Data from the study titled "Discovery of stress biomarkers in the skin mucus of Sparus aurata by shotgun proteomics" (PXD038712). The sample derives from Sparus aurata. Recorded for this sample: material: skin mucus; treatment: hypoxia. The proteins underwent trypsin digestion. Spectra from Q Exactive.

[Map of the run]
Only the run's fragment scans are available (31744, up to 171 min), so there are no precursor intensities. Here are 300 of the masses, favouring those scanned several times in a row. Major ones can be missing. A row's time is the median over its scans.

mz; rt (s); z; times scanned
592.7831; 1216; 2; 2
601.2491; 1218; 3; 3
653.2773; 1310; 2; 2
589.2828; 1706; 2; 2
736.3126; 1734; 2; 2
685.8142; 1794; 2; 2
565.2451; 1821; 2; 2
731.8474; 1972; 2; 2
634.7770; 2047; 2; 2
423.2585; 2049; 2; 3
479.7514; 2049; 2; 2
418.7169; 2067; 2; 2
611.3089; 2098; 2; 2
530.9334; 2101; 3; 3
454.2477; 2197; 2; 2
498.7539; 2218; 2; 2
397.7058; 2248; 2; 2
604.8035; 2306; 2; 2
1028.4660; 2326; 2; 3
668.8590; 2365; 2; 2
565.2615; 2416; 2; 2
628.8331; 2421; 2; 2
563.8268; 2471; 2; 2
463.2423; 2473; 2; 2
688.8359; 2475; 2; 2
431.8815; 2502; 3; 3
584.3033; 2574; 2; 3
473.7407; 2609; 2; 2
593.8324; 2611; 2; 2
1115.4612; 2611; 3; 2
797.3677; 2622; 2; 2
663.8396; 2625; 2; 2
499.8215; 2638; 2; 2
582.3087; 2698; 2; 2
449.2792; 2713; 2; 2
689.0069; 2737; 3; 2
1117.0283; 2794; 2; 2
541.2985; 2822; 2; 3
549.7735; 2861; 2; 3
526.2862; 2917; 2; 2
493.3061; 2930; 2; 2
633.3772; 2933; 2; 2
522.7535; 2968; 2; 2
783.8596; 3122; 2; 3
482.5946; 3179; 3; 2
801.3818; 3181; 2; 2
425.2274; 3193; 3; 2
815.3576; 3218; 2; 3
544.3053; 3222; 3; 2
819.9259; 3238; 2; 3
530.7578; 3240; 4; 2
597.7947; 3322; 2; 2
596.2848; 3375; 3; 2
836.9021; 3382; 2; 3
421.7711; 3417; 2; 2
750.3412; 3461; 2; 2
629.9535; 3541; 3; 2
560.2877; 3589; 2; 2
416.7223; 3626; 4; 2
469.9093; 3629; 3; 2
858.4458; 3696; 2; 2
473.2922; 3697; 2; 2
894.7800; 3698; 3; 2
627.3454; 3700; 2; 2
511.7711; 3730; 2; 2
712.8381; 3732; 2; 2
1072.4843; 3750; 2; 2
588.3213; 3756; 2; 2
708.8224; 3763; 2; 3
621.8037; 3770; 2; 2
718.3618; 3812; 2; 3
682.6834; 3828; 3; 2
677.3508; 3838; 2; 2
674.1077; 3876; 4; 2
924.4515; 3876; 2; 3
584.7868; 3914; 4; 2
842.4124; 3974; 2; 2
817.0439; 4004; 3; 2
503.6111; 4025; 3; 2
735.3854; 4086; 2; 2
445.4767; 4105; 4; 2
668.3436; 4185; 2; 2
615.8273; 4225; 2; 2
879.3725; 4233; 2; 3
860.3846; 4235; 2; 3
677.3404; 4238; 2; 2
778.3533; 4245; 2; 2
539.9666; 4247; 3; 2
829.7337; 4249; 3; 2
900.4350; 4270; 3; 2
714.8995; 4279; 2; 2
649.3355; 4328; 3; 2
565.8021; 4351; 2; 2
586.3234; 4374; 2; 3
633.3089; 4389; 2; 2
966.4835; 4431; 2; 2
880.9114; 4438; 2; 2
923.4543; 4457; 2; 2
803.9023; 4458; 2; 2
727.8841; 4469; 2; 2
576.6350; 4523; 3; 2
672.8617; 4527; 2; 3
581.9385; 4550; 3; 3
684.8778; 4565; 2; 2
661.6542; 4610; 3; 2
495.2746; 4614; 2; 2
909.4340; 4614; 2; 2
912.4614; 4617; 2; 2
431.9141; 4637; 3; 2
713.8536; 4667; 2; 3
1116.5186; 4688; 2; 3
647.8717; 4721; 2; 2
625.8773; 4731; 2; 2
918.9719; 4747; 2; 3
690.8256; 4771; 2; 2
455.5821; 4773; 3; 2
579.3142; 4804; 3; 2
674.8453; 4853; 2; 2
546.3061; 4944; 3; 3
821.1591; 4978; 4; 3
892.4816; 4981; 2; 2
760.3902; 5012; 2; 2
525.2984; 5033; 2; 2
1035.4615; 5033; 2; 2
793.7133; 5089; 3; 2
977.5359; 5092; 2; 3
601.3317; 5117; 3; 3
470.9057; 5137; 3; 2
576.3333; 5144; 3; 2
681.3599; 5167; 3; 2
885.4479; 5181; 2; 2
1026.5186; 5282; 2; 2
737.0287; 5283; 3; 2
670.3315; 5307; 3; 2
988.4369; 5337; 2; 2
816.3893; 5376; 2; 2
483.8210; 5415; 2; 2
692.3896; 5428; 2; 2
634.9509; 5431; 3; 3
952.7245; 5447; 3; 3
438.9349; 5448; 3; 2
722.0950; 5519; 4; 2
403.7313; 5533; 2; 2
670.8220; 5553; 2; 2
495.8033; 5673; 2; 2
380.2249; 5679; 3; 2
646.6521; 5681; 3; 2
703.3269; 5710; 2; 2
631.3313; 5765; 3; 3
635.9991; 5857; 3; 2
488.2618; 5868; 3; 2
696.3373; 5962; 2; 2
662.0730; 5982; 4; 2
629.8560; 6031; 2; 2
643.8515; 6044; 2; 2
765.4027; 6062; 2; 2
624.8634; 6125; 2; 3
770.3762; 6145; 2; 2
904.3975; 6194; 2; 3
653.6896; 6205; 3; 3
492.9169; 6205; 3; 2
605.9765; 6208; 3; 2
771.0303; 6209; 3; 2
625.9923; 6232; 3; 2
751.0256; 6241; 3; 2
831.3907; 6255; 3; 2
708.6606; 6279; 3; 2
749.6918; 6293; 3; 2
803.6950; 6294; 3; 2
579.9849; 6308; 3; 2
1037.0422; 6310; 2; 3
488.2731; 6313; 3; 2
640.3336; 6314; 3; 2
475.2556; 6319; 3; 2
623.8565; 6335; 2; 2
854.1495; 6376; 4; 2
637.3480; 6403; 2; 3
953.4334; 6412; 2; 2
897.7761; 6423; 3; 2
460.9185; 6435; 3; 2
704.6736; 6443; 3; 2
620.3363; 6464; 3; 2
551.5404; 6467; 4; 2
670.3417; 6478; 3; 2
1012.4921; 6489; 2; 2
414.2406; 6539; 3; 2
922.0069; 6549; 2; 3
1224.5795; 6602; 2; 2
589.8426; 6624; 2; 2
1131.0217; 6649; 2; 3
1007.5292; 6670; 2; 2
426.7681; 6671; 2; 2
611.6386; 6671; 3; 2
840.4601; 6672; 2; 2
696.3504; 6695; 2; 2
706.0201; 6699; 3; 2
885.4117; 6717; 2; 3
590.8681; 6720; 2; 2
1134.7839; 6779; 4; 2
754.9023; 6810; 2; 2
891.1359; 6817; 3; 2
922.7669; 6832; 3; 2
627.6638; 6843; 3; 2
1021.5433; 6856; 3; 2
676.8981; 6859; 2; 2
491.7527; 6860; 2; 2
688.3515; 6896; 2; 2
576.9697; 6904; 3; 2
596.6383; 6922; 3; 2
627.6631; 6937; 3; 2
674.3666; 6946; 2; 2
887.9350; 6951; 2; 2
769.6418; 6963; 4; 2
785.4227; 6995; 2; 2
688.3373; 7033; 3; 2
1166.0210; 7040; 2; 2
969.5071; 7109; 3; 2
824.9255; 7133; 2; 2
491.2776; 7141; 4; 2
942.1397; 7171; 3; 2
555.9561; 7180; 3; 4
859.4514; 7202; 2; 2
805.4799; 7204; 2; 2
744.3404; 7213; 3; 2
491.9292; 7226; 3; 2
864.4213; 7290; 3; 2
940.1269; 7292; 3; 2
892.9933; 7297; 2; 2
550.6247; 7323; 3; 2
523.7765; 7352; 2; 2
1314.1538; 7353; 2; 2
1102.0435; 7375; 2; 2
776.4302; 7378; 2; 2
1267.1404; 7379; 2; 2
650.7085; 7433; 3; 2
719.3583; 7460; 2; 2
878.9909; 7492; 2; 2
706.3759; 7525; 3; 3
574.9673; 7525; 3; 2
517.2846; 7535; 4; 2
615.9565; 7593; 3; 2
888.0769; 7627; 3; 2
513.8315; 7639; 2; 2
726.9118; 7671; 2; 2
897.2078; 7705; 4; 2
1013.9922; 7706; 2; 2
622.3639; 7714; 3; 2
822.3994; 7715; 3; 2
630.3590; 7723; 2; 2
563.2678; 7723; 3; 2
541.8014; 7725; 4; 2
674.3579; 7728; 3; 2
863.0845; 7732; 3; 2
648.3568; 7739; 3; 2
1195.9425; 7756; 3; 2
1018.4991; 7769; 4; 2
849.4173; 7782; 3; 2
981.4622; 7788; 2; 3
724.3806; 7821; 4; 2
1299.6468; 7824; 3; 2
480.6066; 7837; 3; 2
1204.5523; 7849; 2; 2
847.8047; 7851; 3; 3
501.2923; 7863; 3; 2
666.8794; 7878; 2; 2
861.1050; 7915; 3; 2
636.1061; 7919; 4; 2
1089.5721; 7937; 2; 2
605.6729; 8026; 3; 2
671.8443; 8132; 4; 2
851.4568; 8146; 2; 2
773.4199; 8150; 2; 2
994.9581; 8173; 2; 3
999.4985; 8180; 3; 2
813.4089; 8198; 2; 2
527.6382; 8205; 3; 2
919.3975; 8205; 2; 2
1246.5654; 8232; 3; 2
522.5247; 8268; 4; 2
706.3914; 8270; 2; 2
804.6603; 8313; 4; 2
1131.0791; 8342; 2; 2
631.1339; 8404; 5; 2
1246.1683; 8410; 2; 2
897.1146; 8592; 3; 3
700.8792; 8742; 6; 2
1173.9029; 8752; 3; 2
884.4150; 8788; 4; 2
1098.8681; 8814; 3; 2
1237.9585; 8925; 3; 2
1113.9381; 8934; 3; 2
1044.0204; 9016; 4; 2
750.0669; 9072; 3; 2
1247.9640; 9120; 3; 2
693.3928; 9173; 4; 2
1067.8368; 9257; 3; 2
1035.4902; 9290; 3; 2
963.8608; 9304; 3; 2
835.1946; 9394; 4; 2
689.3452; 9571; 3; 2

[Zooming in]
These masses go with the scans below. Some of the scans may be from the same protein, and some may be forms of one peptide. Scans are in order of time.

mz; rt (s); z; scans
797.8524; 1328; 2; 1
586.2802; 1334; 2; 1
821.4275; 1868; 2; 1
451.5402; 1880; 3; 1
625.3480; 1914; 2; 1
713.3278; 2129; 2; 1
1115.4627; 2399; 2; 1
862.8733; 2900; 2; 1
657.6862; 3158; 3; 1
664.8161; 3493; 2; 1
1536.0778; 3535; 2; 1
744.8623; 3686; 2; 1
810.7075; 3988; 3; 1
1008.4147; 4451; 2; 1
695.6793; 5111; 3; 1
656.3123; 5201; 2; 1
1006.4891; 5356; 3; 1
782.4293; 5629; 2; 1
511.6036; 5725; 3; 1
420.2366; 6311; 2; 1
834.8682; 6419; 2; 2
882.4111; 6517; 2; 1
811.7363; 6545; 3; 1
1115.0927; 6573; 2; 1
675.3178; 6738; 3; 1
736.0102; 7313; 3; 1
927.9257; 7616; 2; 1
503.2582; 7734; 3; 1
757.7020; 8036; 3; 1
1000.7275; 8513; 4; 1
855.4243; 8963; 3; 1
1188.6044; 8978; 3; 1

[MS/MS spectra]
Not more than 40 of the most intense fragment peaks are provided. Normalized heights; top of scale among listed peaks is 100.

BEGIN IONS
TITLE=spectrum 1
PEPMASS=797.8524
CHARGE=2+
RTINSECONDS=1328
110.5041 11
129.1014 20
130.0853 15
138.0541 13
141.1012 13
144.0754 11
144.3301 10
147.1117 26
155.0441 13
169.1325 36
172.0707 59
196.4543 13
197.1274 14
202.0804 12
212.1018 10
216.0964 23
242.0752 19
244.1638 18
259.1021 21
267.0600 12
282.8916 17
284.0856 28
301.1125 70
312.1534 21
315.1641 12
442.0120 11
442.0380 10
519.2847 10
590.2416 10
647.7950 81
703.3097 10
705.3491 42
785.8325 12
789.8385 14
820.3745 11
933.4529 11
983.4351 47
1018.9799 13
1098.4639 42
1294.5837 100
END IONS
Annotated peaks: 129.1014 -> y1-H2O, 130.0853 -> y1-NH3, 144.0754 -> a2, 147.1117 -> y1, 155.0441 -> b2-NH3, 169.1325 -> int PV-CO, 172.0707 -> b2, 197.1274 -> int PV, 284.0856 -> b3-NH3, 301.1125 -> b3, 312.1534 -> int PVD, 519.2847 -> y4, 590.2416 -> int PVDYD, 647.7950 -> y11^2, 703.3097 -> y12-H2O^2, 705.3491 -> y6, 820.3745 -> y7, 983.4351 -> y8, 1098.4639 -> y9, 1294.5837 -> y11
Putative peptide: NGEPVDYDGERSEK
Conf.: near certain
Protein: Protein disulfide-isomerase A4 (PDIA4, A0A671WKI0)

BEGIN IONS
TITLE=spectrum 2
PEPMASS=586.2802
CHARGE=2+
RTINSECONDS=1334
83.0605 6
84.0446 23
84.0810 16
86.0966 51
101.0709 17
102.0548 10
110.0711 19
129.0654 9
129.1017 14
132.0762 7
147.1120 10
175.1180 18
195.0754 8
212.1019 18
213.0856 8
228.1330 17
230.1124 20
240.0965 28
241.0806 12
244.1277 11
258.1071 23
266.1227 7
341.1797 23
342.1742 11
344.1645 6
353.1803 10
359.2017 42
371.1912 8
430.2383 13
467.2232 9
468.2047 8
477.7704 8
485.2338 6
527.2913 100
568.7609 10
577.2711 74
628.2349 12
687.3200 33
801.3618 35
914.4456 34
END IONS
Annotated peaks: 84.0446 -> imm. E-H2O, 86.0966 -> imm. L/I, 101.0709 -> a1, 102.0548 -> imm. E, 175.1180 -> y1, 228.1330 -> int LN, 230.1124 -> a2, 240.0965 -> b2-H2O, 241.0806 -> b2-NH3, 258.1071 -> b2, 342.1742 -> y3-NH3, 344.1645 -> y6^2, 353.1803 -> b3-H2O, 359.2017 -> y3, 371.1912 -> b3, 430.2383 -> y4, 467.2232 -> b4-H2O, 468.2047 -> b4-NH3, 485.2338 -> b4, 527.2913 -> y5, 577.2711 -> precursor-H2O^2, 628.2349 -> b5-NH3, 687.3200 -> y6, 801.3618 -> y7, 914.4456 -> y8
Putative peptide: QELNC[+57.0215]PAPSR
Conf.: near certain
Protein: Complement C3-like (LOC115582832, A0A671XQY0)

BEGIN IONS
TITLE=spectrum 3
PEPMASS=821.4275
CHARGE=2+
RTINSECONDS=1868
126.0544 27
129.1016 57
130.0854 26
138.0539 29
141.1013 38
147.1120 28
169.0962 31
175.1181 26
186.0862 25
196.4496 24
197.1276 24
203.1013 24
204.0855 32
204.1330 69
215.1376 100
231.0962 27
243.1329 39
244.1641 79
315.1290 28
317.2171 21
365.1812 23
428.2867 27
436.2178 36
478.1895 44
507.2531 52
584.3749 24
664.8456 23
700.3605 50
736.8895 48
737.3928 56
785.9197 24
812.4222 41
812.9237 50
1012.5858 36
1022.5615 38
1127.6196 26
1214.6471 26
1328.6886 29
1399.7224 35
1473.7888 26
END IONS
Annotated peaks: 129.1016 -> y1-H2O, 130.0854 -> y1-NH3, 147.1120 -> y1, 186.0862 -> int AN, 197.1276 -> int PV, 204.1330 -> y2, 215.1376 -> a2, 243.1329 -> b2, 317.2171 -> y3, 664.8456 -> y13^2, 700.3605 -> y14^2, 812.4222 -> precursor-H2O^2, 812.9237 -> precursor-NH3^2, 1012.5858 -> y10, 1127.6196 -> y11, 1214.6471 -> y12, 1328.6886 -> y13, 1399.7224 -> y14
Putative peptide: EIANSDGTRPVGQLGK
Conf.: near certain
Protein: Pre-mRNA-splicing factor RBM22 (RBM22, A0A671WLA3)

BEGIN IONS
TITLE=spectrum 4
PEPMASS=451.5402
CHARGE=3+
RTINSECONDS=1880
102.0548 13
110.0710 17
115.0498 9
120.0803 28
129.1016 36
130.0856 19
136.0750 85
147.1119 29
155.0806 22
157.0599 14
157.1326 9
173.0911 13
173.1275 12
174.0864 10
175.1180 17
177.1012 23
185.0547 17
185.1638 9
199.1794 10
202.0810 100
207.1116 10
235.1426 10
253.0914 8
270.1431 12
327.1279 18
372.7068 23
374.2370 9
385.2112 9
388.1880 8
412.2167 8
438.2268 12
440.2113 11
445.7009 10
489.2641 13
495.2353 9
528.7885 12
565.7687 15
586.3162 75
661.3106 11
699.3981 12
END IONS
Annotated peaks: 102.0548 -> a1, 110.0710 -> imm. H, 120.0803 -> imm. F, 129.1016 -> y1-H2O, 130.0856 -> y1-NH3, 136.0750 -> imm. Y, 147.1119 -> y1, 173.0911 -> a2, 388.1880 -> y6^2, 445.7009 -> y7^2, 495.2353 -> y8^2
Putative peptide: EAYVDHTQFDK
Conf.: very likely
Protein: Thymocyte nuclear protein 1 (THYN1, A0A671WS41)
Likely also present: SNLPDNLK, 2+, precursor 450.74. Ions: 202.0810 -> b2, 374.2370 -> y3, 412.2167 -> b4, 489.2641 -> y4, 586.3162 -> y5

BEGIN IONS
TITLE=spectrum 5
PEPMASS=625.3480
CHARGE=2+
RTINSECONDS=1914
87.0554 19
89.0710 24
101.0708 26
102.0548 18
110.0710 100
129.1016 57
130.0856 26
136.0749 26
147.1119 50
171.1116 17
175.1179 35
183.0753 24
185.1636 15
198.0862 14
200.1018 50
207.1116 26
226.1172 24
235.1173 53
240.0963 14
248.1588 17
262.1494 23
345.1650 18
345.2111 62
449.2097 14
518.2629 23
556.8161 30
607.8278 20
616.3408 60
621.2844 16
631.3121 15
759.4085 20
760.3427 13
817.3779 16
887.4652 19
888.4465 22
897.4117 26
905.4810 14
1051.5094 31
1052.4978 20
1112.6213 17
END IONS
Annotated peaks: 87.0554 -> imm. N, 101.0708 -> imm. Q, 110.0710 -> imm. H, 129.1016 -> y1-H2O, 130.0856 -> y1-NH3, 147.1119 -> y1, 226.1172 -> int PQ, 235.1173 -> b2, 248.1588 -> y2, 345.1650 -> b3-H2O, 345.2111 -> y3, 556.8161 -> y10^2, 616.3408 -> precursor-H2O^2, 887.4652 -> b8-H2O, 888.4465 -> b8-NH3, 905.4810 -> b8, 1112.6213 -> y10
Putative peptide: HPQTITLNPTK
Conf.: near certain
Protein: Complement C3-like (LOC115582832, A0A671XQY0)

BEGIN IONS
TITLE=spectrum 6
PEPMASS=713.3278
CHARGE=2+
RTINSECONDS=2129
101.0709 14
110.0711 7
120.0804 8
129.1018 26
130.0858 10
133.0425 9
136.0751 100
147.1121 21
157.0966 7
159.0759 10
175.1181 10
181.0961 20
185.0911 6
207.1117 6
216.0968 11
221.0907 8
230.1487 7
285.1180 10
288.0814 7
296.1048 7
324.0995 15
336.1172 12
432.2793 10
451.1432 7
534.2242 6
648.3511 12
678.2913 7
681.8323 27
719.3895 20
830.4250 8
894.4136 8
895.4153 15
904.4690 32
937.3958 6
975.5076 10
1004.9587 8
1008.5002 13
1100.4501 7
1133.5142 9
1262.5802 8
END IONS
Annotated peaks: 101.0709 -> imm. Q, 129.1018 -> y1-H2O, 130.0858 -> y1-NH3, 136.0751 -> imm. Y, 147.1121 -> y1, 221.0907 -> b2, 288.0814 -> int GDD, 336.1172 -> b3, 432.2793 -> y4, 451.1432 -> b4, 648.3511 -> y6, 719.3895 -> y7, 830.4250 -> y8-NH3, 904.4690 -> y9, 975.5076 -> y10, 1262.5802 -> y13
Putative peptide: YGDDAGQATDTALK
Conf.: near certain
Protein: Spartin a (SPART, A0A671WUU1)

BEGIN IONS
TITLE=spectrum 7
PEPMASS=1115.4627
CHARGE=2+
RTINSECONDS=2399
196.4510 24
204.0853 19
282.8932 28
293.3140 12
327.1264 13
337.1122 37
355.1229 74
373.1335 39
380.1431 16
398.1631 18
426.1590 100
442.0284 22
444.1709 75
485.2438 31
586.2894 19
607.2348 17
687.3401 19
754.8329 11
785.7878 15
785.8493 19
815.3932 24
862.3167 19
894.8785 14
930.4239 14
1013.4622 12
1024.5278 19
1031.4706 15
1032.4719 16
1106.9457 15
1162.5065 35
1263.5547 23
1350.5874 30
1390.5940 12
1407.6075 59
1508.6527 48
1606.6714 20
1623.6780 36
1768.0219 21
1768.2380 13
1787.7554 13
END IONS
Annotated peaks: 355.1229 -> b4-H2O, 373.1335 -> b4, 380.1431 -> int YDT, 426.1590 -> b5-H2O, 444.1709 -> b5, 485.2438 -> y4, 586.2894 -> y5, 607.2348 -> b6, 687.3401 -> y6, 754.8329 -> y14^2, 815.3932 -> y7, 862.3167 -> b9-H2O, 930.4239 -> y8, 1013.4622 -> y9-H2O, 1031.4706 -> y9, 1032.4719 -> y9 M+1, 1106.9457 -> precursor-NH3^2, 1162.5065 -> y10, 1263.5547 -> y11, 1350.5874 -> y12, 1390.5940 -> y13-NH3, 1407.6075 -> y13, 1508.6527 -> y14, 1606.6714 -> y15-NH3, 1623.6780 -> y15
Putative peptide: [-17.0265]-QSSSAYDTGSTMTDQTTSNHK
Conf.: near certain
Protein: Family with sequence similarity 83 member Hb (fam83hb, A0A671UF93)

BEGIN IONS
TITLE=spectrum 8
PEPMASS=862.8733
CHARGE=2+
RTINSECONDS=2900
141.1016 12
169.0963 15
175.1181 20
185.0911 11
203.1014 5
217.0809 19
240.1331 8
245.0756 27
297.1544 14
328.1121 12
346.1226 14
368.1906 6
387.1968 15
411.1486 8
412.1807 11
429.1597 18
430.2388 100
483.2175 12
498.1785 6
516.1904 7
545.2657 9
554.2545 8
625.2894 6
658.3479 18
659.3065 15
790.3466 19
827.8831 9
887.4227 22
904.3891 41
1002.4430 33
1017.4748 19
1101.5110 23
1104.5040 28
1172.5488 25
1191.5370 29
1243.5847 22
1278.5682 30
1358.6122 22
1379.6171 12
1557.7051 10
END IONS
Annotated peaks: 141.1016 -> int PA-CO, 169.0963 -> int PA, 175.1181 -> y1, 185.0911 -> int TT-H2O, 203.1014 -> int TT, 217.0809 -> a2, 245.0756 -> b2, 328.1121 -> b3-H2O, 346.1226 -> b3, 429.1597 -> b4-H2O, 430.2388 -> y4, 516.1904 -> b5-H2O, 545.2657 -> y5, 659.3065 -> y6, 790.3466 -> y7, 904.3891 -> y8, 1017.4748 -> y9, 1104.5040 -> y10, 1191.5370 -> y11, 1278.5682 -> y12, 1379.6171 -> y13
Putative peptide: DETTSSSLNMNDPASR
Conf.: near certain
Protein: Family with sequence similarity 83 member Hb (fam83hb, A0A671UF93)

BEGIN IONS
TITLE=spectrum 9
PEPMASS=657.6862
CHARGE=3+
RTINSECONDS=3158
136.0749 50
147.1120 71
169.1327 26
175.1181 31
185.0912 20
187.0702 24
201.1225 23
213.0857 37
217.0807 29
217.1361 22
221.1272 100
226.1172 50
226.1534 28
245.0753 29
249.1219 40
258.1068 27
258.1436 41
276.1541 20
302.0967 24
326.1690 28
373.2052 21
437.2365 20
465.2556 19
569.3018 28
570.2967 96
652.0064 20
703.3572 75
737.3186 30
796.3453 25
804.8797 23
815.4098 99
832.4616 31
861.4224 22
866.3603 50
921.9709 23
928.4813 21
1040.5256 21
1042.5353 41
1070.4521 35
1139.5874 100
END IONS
Annotated peaks: 136.0749 -> imm. Y, 147.1120 -> y1, 185.0912 -> int PD-CO, 201.1225 -> int LS, 213.0857 -> int PD, 226.1534 -> b2, 258.1436 -> y2-NH3, 326.1690 -> int PDL, 437.2365 -> b4-NH3, 465.2556 -> b8^2, 570.2967 -> y10^2, 652.0064 -> precursor-NH3^3, 703.3572 -> y6, 921.9709 -> y16^2, 1042.5353 -> y9, 1139.5874 -> y10
Putative peptide: KPDLSYKPPLEPETTQK
Conf.: very likely
Protein: Family with sequence similarity 83 member Hb (fam83hb, A0A671UF93)

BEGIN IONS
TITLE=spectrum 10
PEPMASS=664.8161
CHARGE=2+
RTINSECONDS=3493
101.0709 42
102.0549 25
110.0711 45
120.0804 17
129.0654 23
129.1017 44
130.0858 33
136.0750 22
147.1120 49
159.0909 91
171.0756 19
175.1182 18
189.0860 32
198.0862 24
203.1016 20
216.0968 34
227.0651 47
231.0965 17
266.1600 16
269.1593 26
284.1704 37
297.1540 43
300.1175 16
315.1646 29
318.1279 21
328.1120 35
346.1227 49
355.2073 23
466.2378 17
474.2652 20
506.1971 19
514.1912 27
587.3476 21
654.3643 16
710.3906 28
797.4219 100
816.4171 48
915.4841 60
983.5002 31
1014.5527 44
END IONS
Annotated peaks: 101.0709 -> imm. Q, 102.0549 -> a1, 110.0711 -> imm. H, 129.1017 -> y1-H2O, 130.0858 -> y1-NH3, 147.1120 -> y1, 159.0909 -> imm. W, 227.0651 -> b2-H2O, 266.1600 -> y2-H2O, 284.1704 -> y2, 297.1540 -> int SNI-H2O, 315.1646 -> int SNI, 318.1279 -> a3, 328.1120 -> b3-H2O, 346.1227 -> b3, 355.2073 -> y3, 466.2378 -> y4-NH3, 514.1912 -> b4-H2O, 710.3906 -> y6, 797.4219 -> y7, 983.5002 -> y8
Putative peptide: [+42.0106]-SDTWSNIQAHK
Conf.: near certain
Protein: mRNA m(6)A methyltransferase (METTL3, A0A671UJ45)

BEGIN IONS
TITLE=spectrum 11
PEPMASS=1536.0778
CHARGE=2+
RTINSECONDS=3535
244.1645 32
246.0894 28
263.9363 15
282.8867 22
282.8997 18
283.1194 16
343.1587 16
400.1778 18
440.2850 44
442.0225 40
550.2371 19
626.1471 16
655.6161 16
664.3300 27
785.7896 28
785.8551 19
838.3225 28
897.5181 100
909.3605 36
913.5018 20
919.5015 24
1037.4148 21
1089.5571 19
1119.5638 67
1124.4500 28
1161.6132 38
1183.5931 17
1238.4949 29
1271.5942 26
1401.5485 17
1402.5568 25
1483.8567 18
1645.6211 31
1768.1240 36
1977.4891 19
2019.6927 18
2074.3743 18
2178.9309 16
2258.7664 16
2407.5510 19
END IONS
Annotated peaks: none
Putative peptide: unassigned

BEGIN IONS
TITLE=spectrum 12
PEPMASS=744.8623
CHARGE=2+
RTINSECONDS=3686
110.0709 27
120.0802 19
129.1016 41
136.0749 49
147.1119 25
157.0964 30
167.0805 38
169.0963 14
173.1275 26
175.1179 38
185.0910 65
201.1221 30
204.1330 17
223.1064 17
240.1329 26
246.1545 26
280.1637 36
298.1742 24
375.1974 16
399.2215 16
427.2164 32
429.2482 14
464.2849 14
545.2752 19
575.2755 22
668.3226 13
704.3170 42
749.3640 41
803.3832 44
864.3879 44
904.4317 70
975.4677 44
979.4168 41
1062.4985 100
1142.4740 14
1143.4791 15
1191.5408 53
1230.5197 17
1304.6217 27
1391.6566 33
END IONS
Annotated peaks: 157.0964 -> a2, 167.0805 -> b2-H2O, 173.1275 -> int SL-CO, 175.1179 -> y1, 185.0910 -> b2, 201.1221 -> int SL, 246.1545 -> y2, 280.1637 -> b3-H2O, 298.1742 -> b3, 375.1974 -> y3, 399.2215 -> a4, 427.2164 -> b4, 575.2755 -> y5, 668.3226 -> b7-H2O, 704.3170 -> y6, 803.3832 -> y7, 904.4317 -> y8, 975.4677 -> y9, 1062.4985 -> y10, 1191.5408 -> y11, 1304.6217 -> y12, 1391.6566 -> y13
Putative peptide: PSLESATVEAEEAR
Conf.: near certain
Protein: Serine/threonine-protein phosphatase (LOC115592682, A0A671XG56)

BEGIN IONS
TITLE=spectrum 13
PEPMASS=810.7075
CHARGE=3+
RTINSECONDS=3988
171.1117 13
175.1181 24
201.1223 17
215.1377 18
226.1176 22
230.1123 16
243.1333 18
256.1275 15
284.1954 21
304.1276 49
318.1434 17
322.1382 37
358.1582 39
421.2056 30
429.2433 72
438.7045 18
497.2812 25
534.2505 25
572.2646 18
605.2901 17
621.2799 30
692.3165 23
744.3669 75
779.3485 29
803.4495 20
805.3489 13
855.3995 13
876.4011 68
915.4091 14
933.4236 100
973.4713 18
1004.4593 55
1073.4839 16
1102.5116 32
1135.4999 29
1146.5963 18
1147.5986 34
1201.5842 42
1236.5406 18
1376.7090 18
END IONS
Annotated peaks: 226.1176 -> int AGP, 230.1123 -> y5-H2O^2, 256.1275 -> int PAS, 318.1434 -> b3-H2O, 438.7045 -> y10^2, 534.2505 -> y6, 572.2646 -> int PASSTQ, 605.2901 -> b6-H2O, 621.2799 -> y7, 692.3165 -> y8, 779.3485 -> y9, 805.3489 -> y18^2, 876.4011 -> y10, 915.4091 -> y11-H2O, 933.4236 -> y11, 1004.4593 -> y12, 1135.4999 -> y13
Putative peptide: TSFTSVTPASSTQMAGPSASGSGADK
Conf.: very likely
Protein: mRNA m(6)A methyltransferase (METTL3, A0A671UJ45)

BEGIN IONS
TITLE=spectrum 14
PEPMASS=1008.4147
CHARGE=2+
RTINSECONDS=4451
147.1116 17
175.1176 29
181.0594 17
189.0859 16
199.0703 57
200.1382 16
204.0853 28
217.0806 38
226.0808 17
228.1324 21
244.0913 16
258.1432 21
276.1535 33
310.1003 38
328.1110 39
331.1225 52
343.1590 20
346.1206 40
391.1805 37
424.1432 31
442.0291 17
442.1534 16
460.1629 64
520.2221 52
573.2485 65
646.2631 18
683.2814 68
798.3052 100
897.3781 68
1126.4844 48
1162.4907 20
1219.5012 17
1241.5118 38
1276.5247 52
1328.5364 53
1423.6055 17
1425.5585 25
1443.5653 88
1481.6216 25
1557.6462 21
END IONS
Annotated peaks: 147.1116 -> y1, 189.0859 -> a2, 199.0703 -> b2-H2O, 200.1382 -> int NL-CO, 217.0806 -> b2, 226.0808 -> int EN-H2O, 228.1324 -> int NL, 244.0913 -> int EN, 258.1432 -> y2-H2O, 276.1535 -> y2, 328.1110 -> b3-H2O, 331.1225 -> int SEN, 343.1590 -> int NLD, 346.1206 -> b3, 391.1805 -> y3, 442.1534 -> b4-H2O, 460.1629 -> b4, 520.2221 -> y4, 573.2485 -> b5, 683.2814 -> y5, 798.3052 -> y6, 897.3781 -> y7, 1126.4844 -> y9, 1241.5118 -> y10, 1328.5364 -> y11, 1425.5585 -> y12-H2O, 1443.5653 -> y12
Putative peptide: [+42.0106]-SSENLDSDTQVDYEDEK
Conf.: near certain
Protein: Alpha-endosulfine (ENSA, A0A671VI37)

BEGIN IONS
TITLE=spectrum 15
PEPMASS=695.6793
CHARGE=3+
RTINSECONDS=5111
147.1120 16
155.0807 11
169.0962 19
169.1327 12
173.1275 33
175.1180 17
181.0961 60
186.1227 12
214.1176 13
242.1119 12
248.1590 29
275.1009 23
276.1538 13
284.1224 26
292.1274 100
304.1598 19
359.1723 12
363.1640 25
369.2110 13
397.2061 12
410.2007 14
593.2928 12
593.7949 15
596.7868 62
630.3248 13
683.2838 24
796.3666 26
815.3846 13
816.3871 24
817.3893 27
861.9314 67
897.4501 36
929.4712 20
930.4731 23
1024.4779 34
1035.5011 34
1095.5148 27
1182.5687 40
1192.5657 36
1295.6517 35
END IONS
Annotated peaks: 147.1120 -> y1, 155.0807 -> int PG, 169.0962 -> int AP, 242.1119 -> int PGS, 248.1590 -> y2, 275.1009 -> b2-NH3, 292.1274 -> b2, 363.1640 -> b3, 897.4501 -> y17^2, 1035.5011 -> y9, 1182.5687 -> y10, 1295.6517 -> y11
Putative peptide: YQAPGSSVLFSSNLRDDTK
Conf.: very likely
Protein: Family with sequence similarity 83 member Hb (fam83hb, A0A671UF93)

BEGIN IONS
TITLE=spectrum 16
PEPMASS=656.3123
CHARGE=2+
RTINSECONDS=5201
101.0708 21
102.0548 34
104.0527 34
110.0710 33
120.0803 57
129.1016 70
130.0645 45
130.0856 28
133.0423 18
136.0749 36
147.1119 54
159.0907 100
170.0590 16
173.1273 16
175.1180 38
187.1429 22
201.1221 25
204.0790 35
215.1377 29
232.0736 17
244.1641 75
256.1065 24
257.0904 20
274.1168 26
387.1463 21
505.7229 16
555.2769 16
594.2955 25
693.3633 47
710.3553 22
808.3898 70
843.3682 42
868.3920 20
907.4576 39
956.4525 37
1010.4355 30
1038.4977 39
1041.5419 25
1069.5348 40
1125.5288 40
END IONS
Annotated peaks: 101.0708 -> imm. Q, 104.0527 -> imm. M, 136.0749 -> imm. Y, 159.0907 -> imm. W, 175.1180 -> y1, 256.1065 -> b2-H2O, 274.1168 -> b2, 387.1463 -> b3-H2O, 594.2955 -> y4, 693.3633 -> y5, 808.3898 -> y6, 907.4576 -> y7, 1038.4977 -> y8, 1125.5288 -> y9
Putative peptide: WSMVDVQYQR
Conf.: near certain
Protein: Thymocyte nuclear protein 1 (THYN1, A0A671WS41)

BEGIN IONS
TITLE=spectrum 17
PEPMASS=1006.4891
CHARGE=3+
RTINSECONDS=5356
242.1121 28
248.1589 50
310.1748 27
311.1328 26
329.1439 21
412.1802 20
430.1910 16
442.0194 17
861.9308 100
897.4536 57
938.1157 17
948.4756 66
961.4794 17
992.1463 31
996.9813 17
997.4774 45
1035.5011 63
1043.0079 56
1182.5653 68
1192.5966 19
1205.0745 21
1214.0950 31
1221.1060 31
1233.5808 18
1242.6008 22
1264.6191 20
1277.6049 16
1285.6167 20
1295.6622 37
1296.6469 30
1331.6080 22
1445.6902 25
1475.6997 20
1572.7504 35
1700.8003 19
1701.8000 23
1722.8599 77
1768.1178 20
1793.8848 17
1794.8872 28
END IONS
Annotated peaks: 242.1121 -> int SGP, 248.1589 -> y2, 329.1439 -> b4-H2O, 430.1910 -> b5-H2O, 861.9308 -> y16^2, 897.4536 -> y17^2, 948.4756 -> y8, 961.4794 -> y18^2, 1035.5011 -> y9, 1043.0079 -> y19^2, 1182.5653 -> y10, 1205.0745 -> y22-NH3^2, 1233.5808 -> y23-NH3^2, 1285.6167 -> y24^2, 1295.6622 -> y11, 1722.8599 -> y16, 1793.8848 -> y17, 1794.8872 -> y17 M+1
Putative peptide: TSTGTSGPSR[+0.9840]YQAPGSSVLFSSNLRDDTK
Conf.: toss-up
Protein: Family with sequence similarity 83 member Hb (fam83hb, A0A671UF93), if the peptide is right

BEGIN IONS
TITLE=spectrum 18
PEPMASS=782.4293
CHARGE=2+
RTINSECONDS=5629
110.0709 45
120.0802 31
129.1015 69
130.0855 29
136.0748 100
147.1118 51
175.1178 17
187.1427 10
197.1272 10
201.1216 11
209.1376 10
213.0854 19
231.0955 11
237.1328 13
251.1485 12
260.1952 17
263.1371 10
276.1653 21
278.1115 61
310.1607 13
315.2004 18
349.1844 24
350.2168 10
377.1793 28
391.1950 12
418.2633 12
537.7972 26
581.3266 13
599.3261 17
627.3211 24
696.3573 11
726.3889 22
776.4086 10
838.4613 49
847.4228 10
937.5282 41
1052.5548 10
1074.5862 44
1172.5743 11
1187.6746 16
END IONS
Annotated peaks: 110.0709 -> imm. H, 129.1015 -> y1-H2O, 130.0855 -> y1-NH3, 136.0748 -> imm. Y, 147.1118 -> y1, 201.1216 -> int TV, 209.1376 -> int HV-CO, 237.1328 -> int HV, 251.1485 -> int LH, 260.1952 -> y2, 263.1371 -> int YV, 278.1115 -> b3, 349.1844 -> a4, 350.2168 -> int VLH, 377.1793 -> b4, 418.2633 -> y4, 537.7972 -> y10^2, 581.3266 -> y5, 599.3261 -> a6, 627.3211 -> b6, 726.3889 -> b7, 838.4613 -> y8, 937.5282 -> y9, 1074.5862 -> y10, 1187.6746 -> y11
Putative peptide: GGYVLHVGTVYGTLK
Conf.: near certain
Protein: Alanine--tRNA ligase (AARS, A0A671VHR4)

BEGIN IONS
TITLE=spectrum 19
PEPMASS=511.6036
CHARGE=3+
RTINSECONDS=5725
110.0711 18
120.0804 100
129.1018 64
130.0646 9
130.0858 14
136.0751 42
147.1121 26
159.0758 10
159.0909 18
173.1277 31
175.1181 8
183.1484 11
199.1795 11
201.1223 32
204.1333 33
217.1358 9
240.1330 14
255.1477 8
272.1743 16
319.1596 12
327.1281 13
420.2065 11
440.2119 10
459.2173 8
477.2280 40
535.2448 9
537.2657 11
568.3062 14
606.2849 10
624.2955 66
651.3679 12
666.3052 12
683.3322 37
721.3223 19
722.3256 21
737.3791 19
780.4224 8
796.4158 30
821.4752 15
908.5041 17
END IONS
Annotated peaks: 120.0804 -> imm. F, 129.1018 -> y1-H2O, 130.0858 -> y1-NH3, 147.1121 -> y1, 159.0758 -> int GT, 201.1223 -> a2, 204.1333 -> y2, 319.1596 -> y3, 327.1281 -> int PDN, 420.2065 -> y4, 440.2119 -> int PDNI, 459.2173 -> y5-H2O, 477.2280 -> y5, 606.2849 -> y6-H2O, 624.2955 -> y6, 666.3052 -> b6-NH3, 683.3322 -> b6, 737.3791 -> y7, 796.4158 -> b7
Putative peptide: DLKPDNILFGTDGK
Conf.: near certain
Protein: Eukaryotic translation initiation factor 2-alpha kinase 2 (A0A671VI25)

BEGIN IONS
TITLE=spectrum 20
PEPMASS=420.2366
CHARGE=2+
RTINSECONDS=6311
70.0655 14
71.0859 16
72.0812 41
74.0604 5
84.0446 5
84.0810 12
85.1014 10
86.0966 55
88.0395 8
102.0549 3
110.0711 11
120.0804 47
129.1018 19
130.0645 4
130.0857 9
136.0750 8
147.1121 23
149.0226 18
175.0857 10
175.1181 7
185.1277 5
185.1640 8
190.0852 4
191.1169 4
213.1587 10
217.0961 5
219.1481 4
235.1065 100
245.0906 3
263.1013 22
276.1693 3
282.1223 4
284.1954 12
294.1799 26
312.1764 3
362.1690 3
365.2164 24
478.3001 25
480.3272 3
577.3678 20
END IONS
Annotated peaks: 72.0812 -> imm. V, 84.0810 -> imm. K-NH3, 86.0966 -> imm. L/I, 88.0395 -> a1, 120.0804 -> imm. F, 129.1018 -> y1-H2O, 130.0857 -> y1-NH3, 147.1121 -> y1, 185.1277 -> int IA, 185.1640 -> int VI-CO, 213.1587 -> int VI, 235.1065 -> a2, 245.0906 -> b2-H2O, 263.1013 -> b2, 276.1693 -> y2-H2O, 284.1954 -> int VIA, 294.1799 -> y2, 362.1690 -> b3, 365.2164 -> y3, 478.3001 -> y4, 577.3678 -> y5
Putative peptide: DFVIAFK
Conf.: near certain
Protein: Protein disulfide-isomerase A4 (PDIA4, A0A671WKI0)

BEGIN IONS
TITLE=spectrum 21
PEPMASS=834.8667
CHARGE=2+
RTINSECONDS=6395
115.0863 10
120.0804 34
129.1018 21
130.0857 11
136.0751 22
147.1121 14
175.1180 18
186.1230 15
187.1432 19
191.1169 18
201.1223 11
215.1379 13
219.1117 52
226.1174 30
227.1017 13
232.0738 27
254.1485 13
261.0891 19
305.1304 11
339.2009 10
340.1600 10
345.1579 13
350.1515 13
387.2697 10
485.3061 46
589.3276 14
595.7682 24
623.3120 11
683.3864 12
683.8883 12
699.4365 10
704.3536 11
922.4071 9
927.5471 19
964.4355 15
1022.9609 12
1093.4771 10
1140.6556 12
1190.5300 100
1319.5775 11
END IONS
Annotated peaks: 120.0804 -> imm. F, 175.1180 -> y1, 191.1169 -> a2, 219.1117 -> b2, 227.1017 -> int EP, 261.0891 -> int ME, 350.1515 -> b3, 387.2697 -> y3, 589.3276 -> y5, 595.7682 -> y10^2, 704.3536 -> y6, 964.4355 -> y8, 1093.4771 -> y9, 1190.5300 -> y10, 1319.5775 -> y11
Putative peptide: FAMEPEEMDSDVLR
Conf.: near certain
Protein: Protein disulfide-isomerase A4 (PDIA4, A0A671WKI0)
Likely also present: TLSPQNVEVTLPQIK, 2+, precursor 833.97. Ions: 147.1121 -> y1, 215.1379 -> b2, 485.3061 -> y4, 699.4365 -> y6, 927.5471 -> y8, 1140.6556 -> y10

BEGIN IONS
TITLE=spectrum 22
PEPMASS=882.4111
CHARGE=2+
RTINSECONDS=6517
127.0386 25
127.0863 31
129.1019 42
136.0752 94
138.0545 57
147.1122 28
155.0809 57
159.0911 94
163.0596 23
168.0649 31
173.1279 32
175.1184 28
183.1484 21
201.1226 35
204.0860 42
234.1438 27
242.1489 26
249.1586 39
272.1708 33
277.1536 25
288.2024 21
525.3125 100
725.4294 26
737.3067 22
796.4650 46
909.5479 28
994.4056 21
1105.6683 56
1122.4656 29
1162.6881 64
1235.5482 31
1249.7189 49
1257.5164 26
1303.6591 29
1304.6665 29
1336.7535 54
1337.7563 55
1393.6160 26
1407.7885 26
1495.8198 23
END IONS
Annotated peaks: 129.1019 -> y1-H2O, 147.1122 -> y1, 159.0911 -> imm. W, 234.1438 -> y2, 737.3067 -> y6, 994.4056 -> y8, 1122.4656 -> y9, 1235.5482 -> y10, 1393.6160 -> y12
Putative peptide: LAWSALQEQSDWDSK
Conf.: near certain
Protein: Eukaryotic translation initiation factor 2-alpha kinase 2 (A0A671VI25)

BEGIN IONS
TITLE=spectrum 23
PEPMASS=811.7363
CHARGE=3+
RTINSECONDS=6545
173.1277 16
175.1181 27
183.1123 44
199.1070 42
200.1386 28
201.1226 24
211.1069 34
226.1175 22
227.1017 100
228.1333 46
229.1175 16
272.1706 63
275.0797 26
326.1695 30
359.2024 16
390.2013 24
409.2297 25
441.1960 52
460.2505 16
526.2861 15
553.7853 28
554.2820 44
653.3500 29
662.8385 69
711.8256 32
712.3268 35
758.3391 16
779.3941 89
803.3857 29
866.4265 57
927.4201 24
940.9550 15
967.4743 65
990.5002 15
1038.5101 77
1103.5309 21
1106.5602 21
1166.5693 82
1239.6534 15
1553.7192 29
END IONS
Annotated peaks: 175.1181 -> y1, 199.1070 -> int PE-CO, 200.1386 -> a2, 201.1226 -> int EV-CO, 211.1069 -> b2-NH3, 227.1017 -> int PE, 228.1333 -> b2, 229.1175 -> int EV, 272.1706 -> y2, 275.0797 -> int C[+57.0215]N, 326.1695 -> int PEV, 390.2013 -> y6^2, 409.2297 -> y3, 441.1960 -> int PEVD, 554.2820 -> int PEVDI, 653.3500 -> int PEVDIV, 779.3941 -> y6, 866.4265 -> y7, 940.9550 -> y16^2, 967.4743 -> y8, 1038.5101 -> y9, 1103.5309 -> y19^2, 1166.5693 -> y10, 1553.7192 -> y13
Putative peptide: LNPEVDIVC[+57.0215]NIQATSPC[+57.0215]LHPR
Conf.: near certain
Protein: N-acylneuraminate cytidylyltransferase (CMAS, A0A671VEP5)

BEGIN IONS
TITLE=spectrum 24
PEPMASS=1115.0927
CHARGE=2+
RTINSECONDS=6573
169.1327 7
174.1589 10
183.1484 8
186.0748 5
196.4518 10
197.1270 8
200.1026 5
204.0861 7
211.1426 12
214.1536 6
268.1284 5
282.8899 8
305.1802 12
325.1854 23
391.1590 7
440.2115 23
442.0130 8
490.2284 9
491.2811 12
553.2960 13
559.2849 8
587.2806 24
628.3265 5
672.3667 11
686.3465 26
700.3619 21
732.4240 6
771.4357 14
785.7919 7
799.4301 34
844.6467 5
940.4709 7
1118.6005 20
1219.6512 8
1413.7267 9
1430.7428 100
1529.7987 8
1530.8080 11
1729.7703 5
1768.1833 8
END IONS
Annotated peaks: 169.1327 -> int PV-CO, 183.1484 -> a2, 197.1270 -> int PV, 211.1426 -> b2, 305.1802 -> y3, 325.1854 -> int PVQ, 391.1590 -> int QDF, 440.2115 -> int PVQD, 490.2284 -> int VQDF, 491.2811 -> y5, 553.2960 -> b5, 587.2806 -> int PVQDF, 628.3265 -> int PTSTQI, 672.3667 -> a6, 686.3465 -> int PVQDFV, 700.3619 -> b6, 732.4240 -> y7, 771.4357 -> a7, 799.4301 -> b7, 1118.6005 -> y11, 1219.6512 -> y12, 1413.7267 -> y14-NH3, 1430.7428 -> y14, 1529.7987 -> y15, 1530.8080 -> y15 M+1
Putative peptide: IPVQDFVPNTPTSTQISVTGK
Conf.: very likely
Protein: Complement C3-like (LOC115582832, A0A671XQY0)

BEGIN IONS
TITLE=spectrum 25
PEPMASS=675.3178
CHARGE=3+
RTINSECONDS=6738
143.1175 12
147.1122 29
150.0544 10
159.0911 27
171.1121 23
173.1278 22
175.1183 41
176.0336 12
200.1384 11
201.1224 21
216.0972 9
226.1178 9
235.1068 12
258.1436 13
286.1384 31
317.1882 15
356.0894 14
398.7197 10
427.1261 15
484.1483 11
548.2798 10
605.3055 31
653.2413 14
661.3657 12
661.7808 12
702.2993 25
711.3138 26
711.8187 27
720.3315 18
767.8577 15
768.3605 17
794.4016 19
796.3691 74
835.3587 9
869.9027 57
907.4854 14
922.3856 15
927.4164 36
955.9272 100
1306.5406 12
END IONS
Annotated peaks: 143.1175 -> a2, 171.1121 -> b2, 173.1278 -> int VT-CO, 175.1183 -> y1, 201.1224 -> int VT, 258.1436 -> a3, 286.1384 -> b3, 605.3055 -> y5, 661.7808 -> y11^2, 711.3138 -> y12^2, 711.8187 -> y12^2 M+1, 720.3315 -> y6, 767.8577 -> y13^2, 768.3605 -> y13^2 M+1, 796.3691 -> y14^2, 835.3587 -> y7, 869.9027 -> y15^2, 927.4164 -> y16^2, 955.9272 -> y17^2
Putative peptide: IGDFGLVTRDDDDALMDR
Conf.: near certain
Protein: Eukaryotic translation initiation factor 2-alpha kinase 2 (A0A671VI25)

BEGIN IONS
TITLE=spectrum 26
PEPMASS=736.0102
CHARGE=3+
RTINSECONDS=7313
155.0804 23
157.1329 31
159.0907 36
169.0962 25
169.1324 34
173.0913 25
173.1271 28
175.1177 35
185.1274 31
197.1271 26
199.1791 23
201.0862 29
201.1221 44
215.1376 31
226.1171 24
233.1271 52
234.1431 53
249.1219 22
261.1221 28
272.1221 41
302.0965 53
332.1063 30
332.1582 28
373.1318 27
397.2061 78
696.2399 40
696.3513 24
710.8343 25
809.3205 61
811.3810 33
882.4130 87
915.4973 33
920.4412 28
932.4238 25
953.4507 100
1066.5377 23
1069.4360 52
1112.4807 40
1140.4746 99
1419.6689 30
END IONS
Annotated peaks: none
Putative peptide: no reliable match

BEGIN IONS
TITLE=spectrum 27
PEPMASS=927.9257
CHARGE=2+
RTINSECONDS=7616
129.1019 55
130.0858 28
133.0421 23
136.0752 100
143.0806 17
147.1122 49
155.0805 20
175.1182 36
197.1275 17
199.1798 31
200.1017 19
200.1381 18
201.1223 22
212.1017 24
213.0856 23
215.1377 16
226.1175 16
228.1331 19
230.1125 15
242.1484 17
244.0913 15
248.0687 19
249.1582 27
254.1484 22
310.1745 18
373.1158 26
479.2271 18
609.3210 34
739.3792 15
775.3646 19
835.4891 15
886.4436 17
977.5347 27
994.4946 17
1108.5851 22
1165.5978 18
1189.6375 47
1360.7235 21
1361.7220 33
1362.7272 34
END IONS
Annotated peaks: none
Putative peptide: no reliable match

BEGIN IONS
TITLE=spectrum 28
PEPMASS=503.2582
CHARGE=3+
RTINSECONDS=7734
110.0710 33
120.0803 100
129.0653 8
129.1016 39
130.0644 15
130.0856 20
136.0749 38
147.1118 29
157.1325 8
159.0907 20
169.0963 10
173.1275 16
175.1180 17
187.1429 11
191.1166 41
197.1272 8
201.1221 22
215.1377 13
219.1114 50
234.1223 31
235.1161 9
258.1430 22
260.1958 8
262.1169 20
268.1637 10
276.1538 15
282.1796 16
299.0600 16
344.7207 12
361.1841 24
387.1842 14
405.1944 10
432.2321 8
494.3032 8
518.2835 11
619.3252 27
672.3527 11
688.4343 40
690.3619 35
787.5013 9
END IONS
Annotated peaks: 120.0803 -> imm. F, 129.1016 -> y1-H2O, 130.0856 -> y1-NH3, 147.1118 -> y1, 173.1275 -> int VT-CO, 187.1429 -> int TL-CO, 197.1272 -> int TL-H2O, 201.1221 -> int VT, 215.1377 -> int TL, 234.1223 -> a2, 258.1430 -> y2-H2O, 262.1169 -> b2, 276.1538 -> y2, 361.1841 -> b3, 387.1842 -> y3-H2O, 405.1944 -> y3, 518.2835 -> y4, 619.3252 -> y5, 672.3527 -> y6-H2O, 690.3619 -> y6
Putative peptide: NFVTDQLATLEEK
Conf.: near certain
Protein: Receptor expression-enhancing protein (zgc:101744, A0A671VCX6)

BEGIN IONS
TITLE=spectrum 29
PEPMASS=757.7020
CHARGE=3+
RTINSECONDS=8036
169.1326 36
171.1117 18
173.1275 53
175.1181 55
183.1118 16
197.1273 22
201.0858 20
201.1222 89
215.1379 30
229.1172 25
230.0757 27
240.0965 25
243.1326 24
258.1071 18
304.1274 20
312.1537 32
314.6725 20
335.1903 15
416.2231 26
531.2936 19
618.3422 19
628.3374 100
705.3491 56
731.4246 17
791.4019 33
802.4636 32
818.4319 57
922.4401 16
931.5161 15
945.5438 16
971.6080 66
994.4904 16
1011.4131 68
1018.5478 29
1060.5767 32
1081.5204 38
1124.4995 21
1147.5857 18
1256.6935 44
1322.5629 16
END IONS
Annotated peaks: 335.1903 -> y3, 705.3491 -> y6, 818.4319 -> y7, 931.5161 -> y8, 1011.4131 -> b9, 1018.5478 -> y9, 1124.4995 -> b10, 1147.5857 -> y10, 1322.5629 -> b12-H2O
Putative peptide: NPSSHLDMEIESLLNQQSTK
Conf.: very likely
Protein: mRNA m(6)A methyltransferase (METTL3, A0A671UJ45)

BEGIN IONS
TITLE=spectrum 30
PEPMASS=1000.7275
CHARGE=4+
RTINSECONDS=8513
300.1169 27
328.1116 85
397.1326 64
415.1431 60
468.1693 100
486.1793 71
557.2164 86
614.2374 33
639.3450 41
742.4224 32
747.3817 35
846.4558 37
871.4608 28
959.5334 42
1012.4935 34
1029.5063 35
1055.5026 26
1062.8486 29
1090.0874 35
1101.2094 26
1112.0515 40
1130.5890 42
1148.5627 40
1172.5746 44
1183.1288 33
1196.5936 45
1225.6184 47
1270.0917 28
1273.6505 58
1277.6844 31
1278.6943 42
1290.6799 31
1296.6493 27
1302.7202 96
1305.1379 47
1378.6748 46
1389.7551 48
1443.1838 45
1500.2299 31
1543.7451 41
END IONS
Annotated peaks: 300.1169 -> a3, 328.1116 -> b3, 397.1326 -> b4-H2O, 415.1431 -> b4, 468.1693 -> b5-H2O, 486.1793 -> b5, 557.2164 -> b6, 614.2374 -> b7, 747.3817 -> y7, 846.4558 -> y8, 871.4608 -> y17^2, 959.5334 -> y9, 1062.8486 -> y30^3, 1148.5627 -> y33^3, 1302.7202 -> y12, 1305.1379 -> y25^2, 1378.6748 -> y26^2, 1389.7551 -> y13, 1443.1838 -> y27^2
Putative peptide: DPDSAAGSLTSIEFC[+57.0215]GGTHLQNSGHASPFVIVSEEAIAK
Conf.: very likely
Protein: Alanine--tRNA ligase (AARS, A0A671VHR4)

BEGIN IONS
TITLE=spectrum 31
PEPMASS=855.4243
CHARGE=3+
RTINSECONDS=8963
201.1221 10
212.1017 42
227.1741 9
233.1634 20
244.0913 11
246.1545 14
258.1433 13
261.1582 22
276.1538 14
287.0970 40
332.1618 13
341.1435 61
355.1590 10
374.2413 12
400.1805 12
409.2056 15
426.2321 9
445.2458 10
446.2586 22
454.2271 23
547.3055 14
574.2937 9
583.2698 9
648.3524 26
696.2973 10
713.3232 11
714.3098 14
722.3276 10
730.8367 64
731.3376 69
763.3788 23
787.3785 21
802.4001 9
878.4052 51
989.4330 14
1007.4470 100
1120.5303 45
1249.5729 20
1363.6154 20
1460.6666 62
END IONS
Annotated peaks: 201.1221 -> int LS, 212.1017 -> int PN, 227.1741 -> int LI, 233.1634 -> int IF-CO, 244.0913 -> int NE, 258.1433 -> y2-H2O, 261.1582 -> int IF, 276.1538 -> y2, 287.0970 -> b3, 332.1618 -> int LSM, 341.1435 -> int PNE, 374.2413 -> int LIF, 400.1805 -> b4, 445.2458 -> int LSML, 446.2586 -> y4, 454.2271 -> int LPNE, 547.3055 -> y5, 583.2698 -> int PNEIE, 648.3524 -> y6, 713.3232 -> b7-H2O, 714.3098 -> b7-NH3, 722.3276 -> y13-NH3^2, 730.8367 -> y13^2, 731.3376 -> b7, 763.3788 -> y7, 787.3785 -> y14^2, 878.4052 -> y8, 989.4330 -> y9-H2O, 1007.4470 -> y9, 1120.5303 -> y10, 1249.5729 -> y11, 1363.6154 -> y12, 1460.6666 -> y13
Putative peptide: GNDLSMLIFLPNEIEDDTTGLEK
Conf.: very likely
Protein: Serpin B6 (LOC115569722, A0A671Z2S3)

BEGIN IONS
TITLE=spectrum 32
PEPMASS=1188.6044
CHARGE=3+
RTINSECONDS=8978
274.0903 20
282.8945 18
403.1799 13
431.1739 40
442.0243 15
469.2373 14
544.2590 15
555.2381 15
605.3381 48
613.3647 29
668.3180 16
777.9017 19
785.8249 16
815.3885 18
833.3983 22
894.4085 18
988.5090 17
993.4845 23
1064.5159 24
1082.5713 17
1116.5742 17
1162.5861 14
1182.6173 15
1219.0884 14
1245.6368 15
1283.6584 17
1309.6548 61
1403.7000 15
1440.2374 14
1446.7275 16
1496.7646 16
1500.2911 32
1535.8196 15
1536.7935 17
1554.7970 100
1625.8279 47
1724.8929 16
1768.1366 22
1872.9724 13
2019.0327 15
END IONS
Annotated peaks: 469.2373 -> int PSGVQ, 555.2381 -> b6-H2O, 605.3381 -> y5, 668.3180 -> b7-H2O, 777.9017 -> y15^2, 815.3885 -> b8-H2O, 833.3983 -> b8, 1116.5742 -> y10, 1309.6548 -> y25^2, 1536.7935 -> y15-H2O, 1554.7970 -> y15, 1625.8279 -> y16, 1724.8929 -> y17, 2019.0327 -> y19
Putative peptide: GDGTELLFIPSGVQMFFVAPGGQVSSLSHPGYLR
Conf.: toss-up
Protein: Spartin a (SPART, A0A671WUU1), if the peptide is right

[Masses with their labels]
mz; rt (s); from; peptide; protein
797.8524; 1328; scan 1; NGEPVDYDGERSEK; PDIA4
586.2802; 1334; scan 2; QELNC[+57.0215]PAPSR; Complement C3-like (A0A671XQY0)
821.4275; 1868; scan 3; EIANSDGTRPVGQLGK; RBM22
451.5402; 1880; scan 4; EAYVDHTQFDK; THYN1
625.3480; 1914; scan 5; HPQTITLNPTK; Complement C3-like (A0A671XQY0)
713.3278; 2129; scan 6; YGDDAGQATDTALK; SPART
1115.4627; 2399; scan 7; [-17.0265]-QSSSAYDTGSTMTDQTTSNHK; fam83hb
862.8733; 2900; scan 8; DETTSSSLNMNDPASR; fam83hb
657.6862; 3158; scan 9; KPDLSYKPPLEPETTQK; fam83hb
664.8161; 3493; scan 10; [+42.0106]-SDTWSNIQAHK; METTL3
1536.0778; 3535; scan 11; unlabelled; -
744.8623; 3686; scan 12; PSLESATVEAEEAR; Serine/threonine-protein phosphatase (A0A671XG56)
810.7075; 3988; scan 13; TSFTSVTPASSTQMAGPSASGSGADK; METTL3
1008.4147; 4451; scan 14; [+42.0106]-SSENLDSDTQVDYEDEK; ENSA
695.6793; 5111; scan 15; YQAPGSSVLFSSNLRDDTK; fam83hb
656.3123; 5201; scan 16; WSMVDVQYQR; THYN1
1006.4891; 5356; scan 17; TSTGTSGPSR[+0.9840]YQAPGSSVLFSSNLRDDTK (only a guess); fam83hb, if the peptide is right
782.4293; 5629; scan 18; GGYVLHVGTVYGTLK; AARS
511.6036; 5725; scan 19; DLKPDNILFGTDGK; Eukaryotic translation initiation factor 2-alpha kinase 2 (A0A671VI25)
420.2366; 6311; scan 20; DFVIAFK; PDIA4
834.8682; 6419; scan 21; FAMEPEEMDSDVLR; PDIA4
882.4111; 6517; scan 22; LAWSALQEQSDWDSK; Eukaryotic translation initiation factor 2-alpha kinase 2 (A0A671VI25)
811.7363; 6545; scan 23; LNPEVDIVC[+57.0215]NIQATSPC[+57.0215]LHPR; CMAS
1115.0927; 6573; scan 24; IPVQDFVPNTPTSTQISVTGK; Complement C3-like (A0A671XQY0)
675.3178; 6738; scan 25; IGDFGLVTRDDDDALMDR; Eukaryotic translation initiation factor 2-alpha kinase 2 (A0A671VI25)
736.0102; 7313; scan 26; unlabelled; -
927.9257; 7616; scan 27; unlabelled; -
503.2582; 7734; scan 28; NFVTDQLATLEEK; Receptor expression-enhancing protein (A0A671VCX6)
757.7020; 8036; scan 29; NPSSHLDMEIESLLNQQSTK; METTL3
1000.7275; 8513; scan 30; DPDSAAGSLTSIEFC[+57.0215]GGTHLQNSGHASPFVIVSEEAIAK; AARS
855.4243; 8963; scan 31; GNDLSMLIFLPNEIEDDTTGLEK; Serpin B6 (A0A671Z2S3)
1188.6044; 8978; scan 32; GDGTELLFIPSGVQMFFVAPGGQVSSLSHPGYLR (uncertain); SPART, if the peptide is right

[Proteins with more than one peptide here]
- Scans 1, 20 and 21: 3 peptides of Protein disulfide-isomerase A4 (PDIA4, A0A671WKI0). These scans cover residues 140-153 and 481-501 of its 640 residues.
- Scans 2, 5 and 24: 3 peptides of Complement C3-like (LOC115582832, A0A671XQY0). These scans cover residues 645-654, 931-941 and 956-976 of its 1651 residues.
- Scans 4 and 16: 2 peptides of Thymocyte nuclear protein 1 (THYN1, A0A671WS41). These scans cover residues 132-142 and 158-167 of its 225 residues.
- Scans 7, 8, 9 and 15: 4 peptides of Family with sequence similarity 83 member Hb (fam83hb, A0A671UF93). These scans cover residues 808-823, 854-870, 1071-1091 and 1102-1120 of its 1202 residues. Scan 17 may belong here too.
- Scans 10, 13 and 29: 3 peptides of mRNA m(6)A methyltransferase (METTL3, A0A671UJ45). These scans cover residues 2-12, 189-214 and 221-240 of its 585 residues.
- Scans 18 and 30: 2 peptides of Alanine--tRNA ligase (AARS, A0A671VHR4). These scans cover residues 578-592 and 717-755 of its 974 residues.
- Scans 19, 22 and 25: 3 peptides of Eukaryotic translation initiation factor 2-alpha kinase 2 (A0A671VI25). These scans cover residues 268-282, 503-516 and 519-536 of its 648 residues.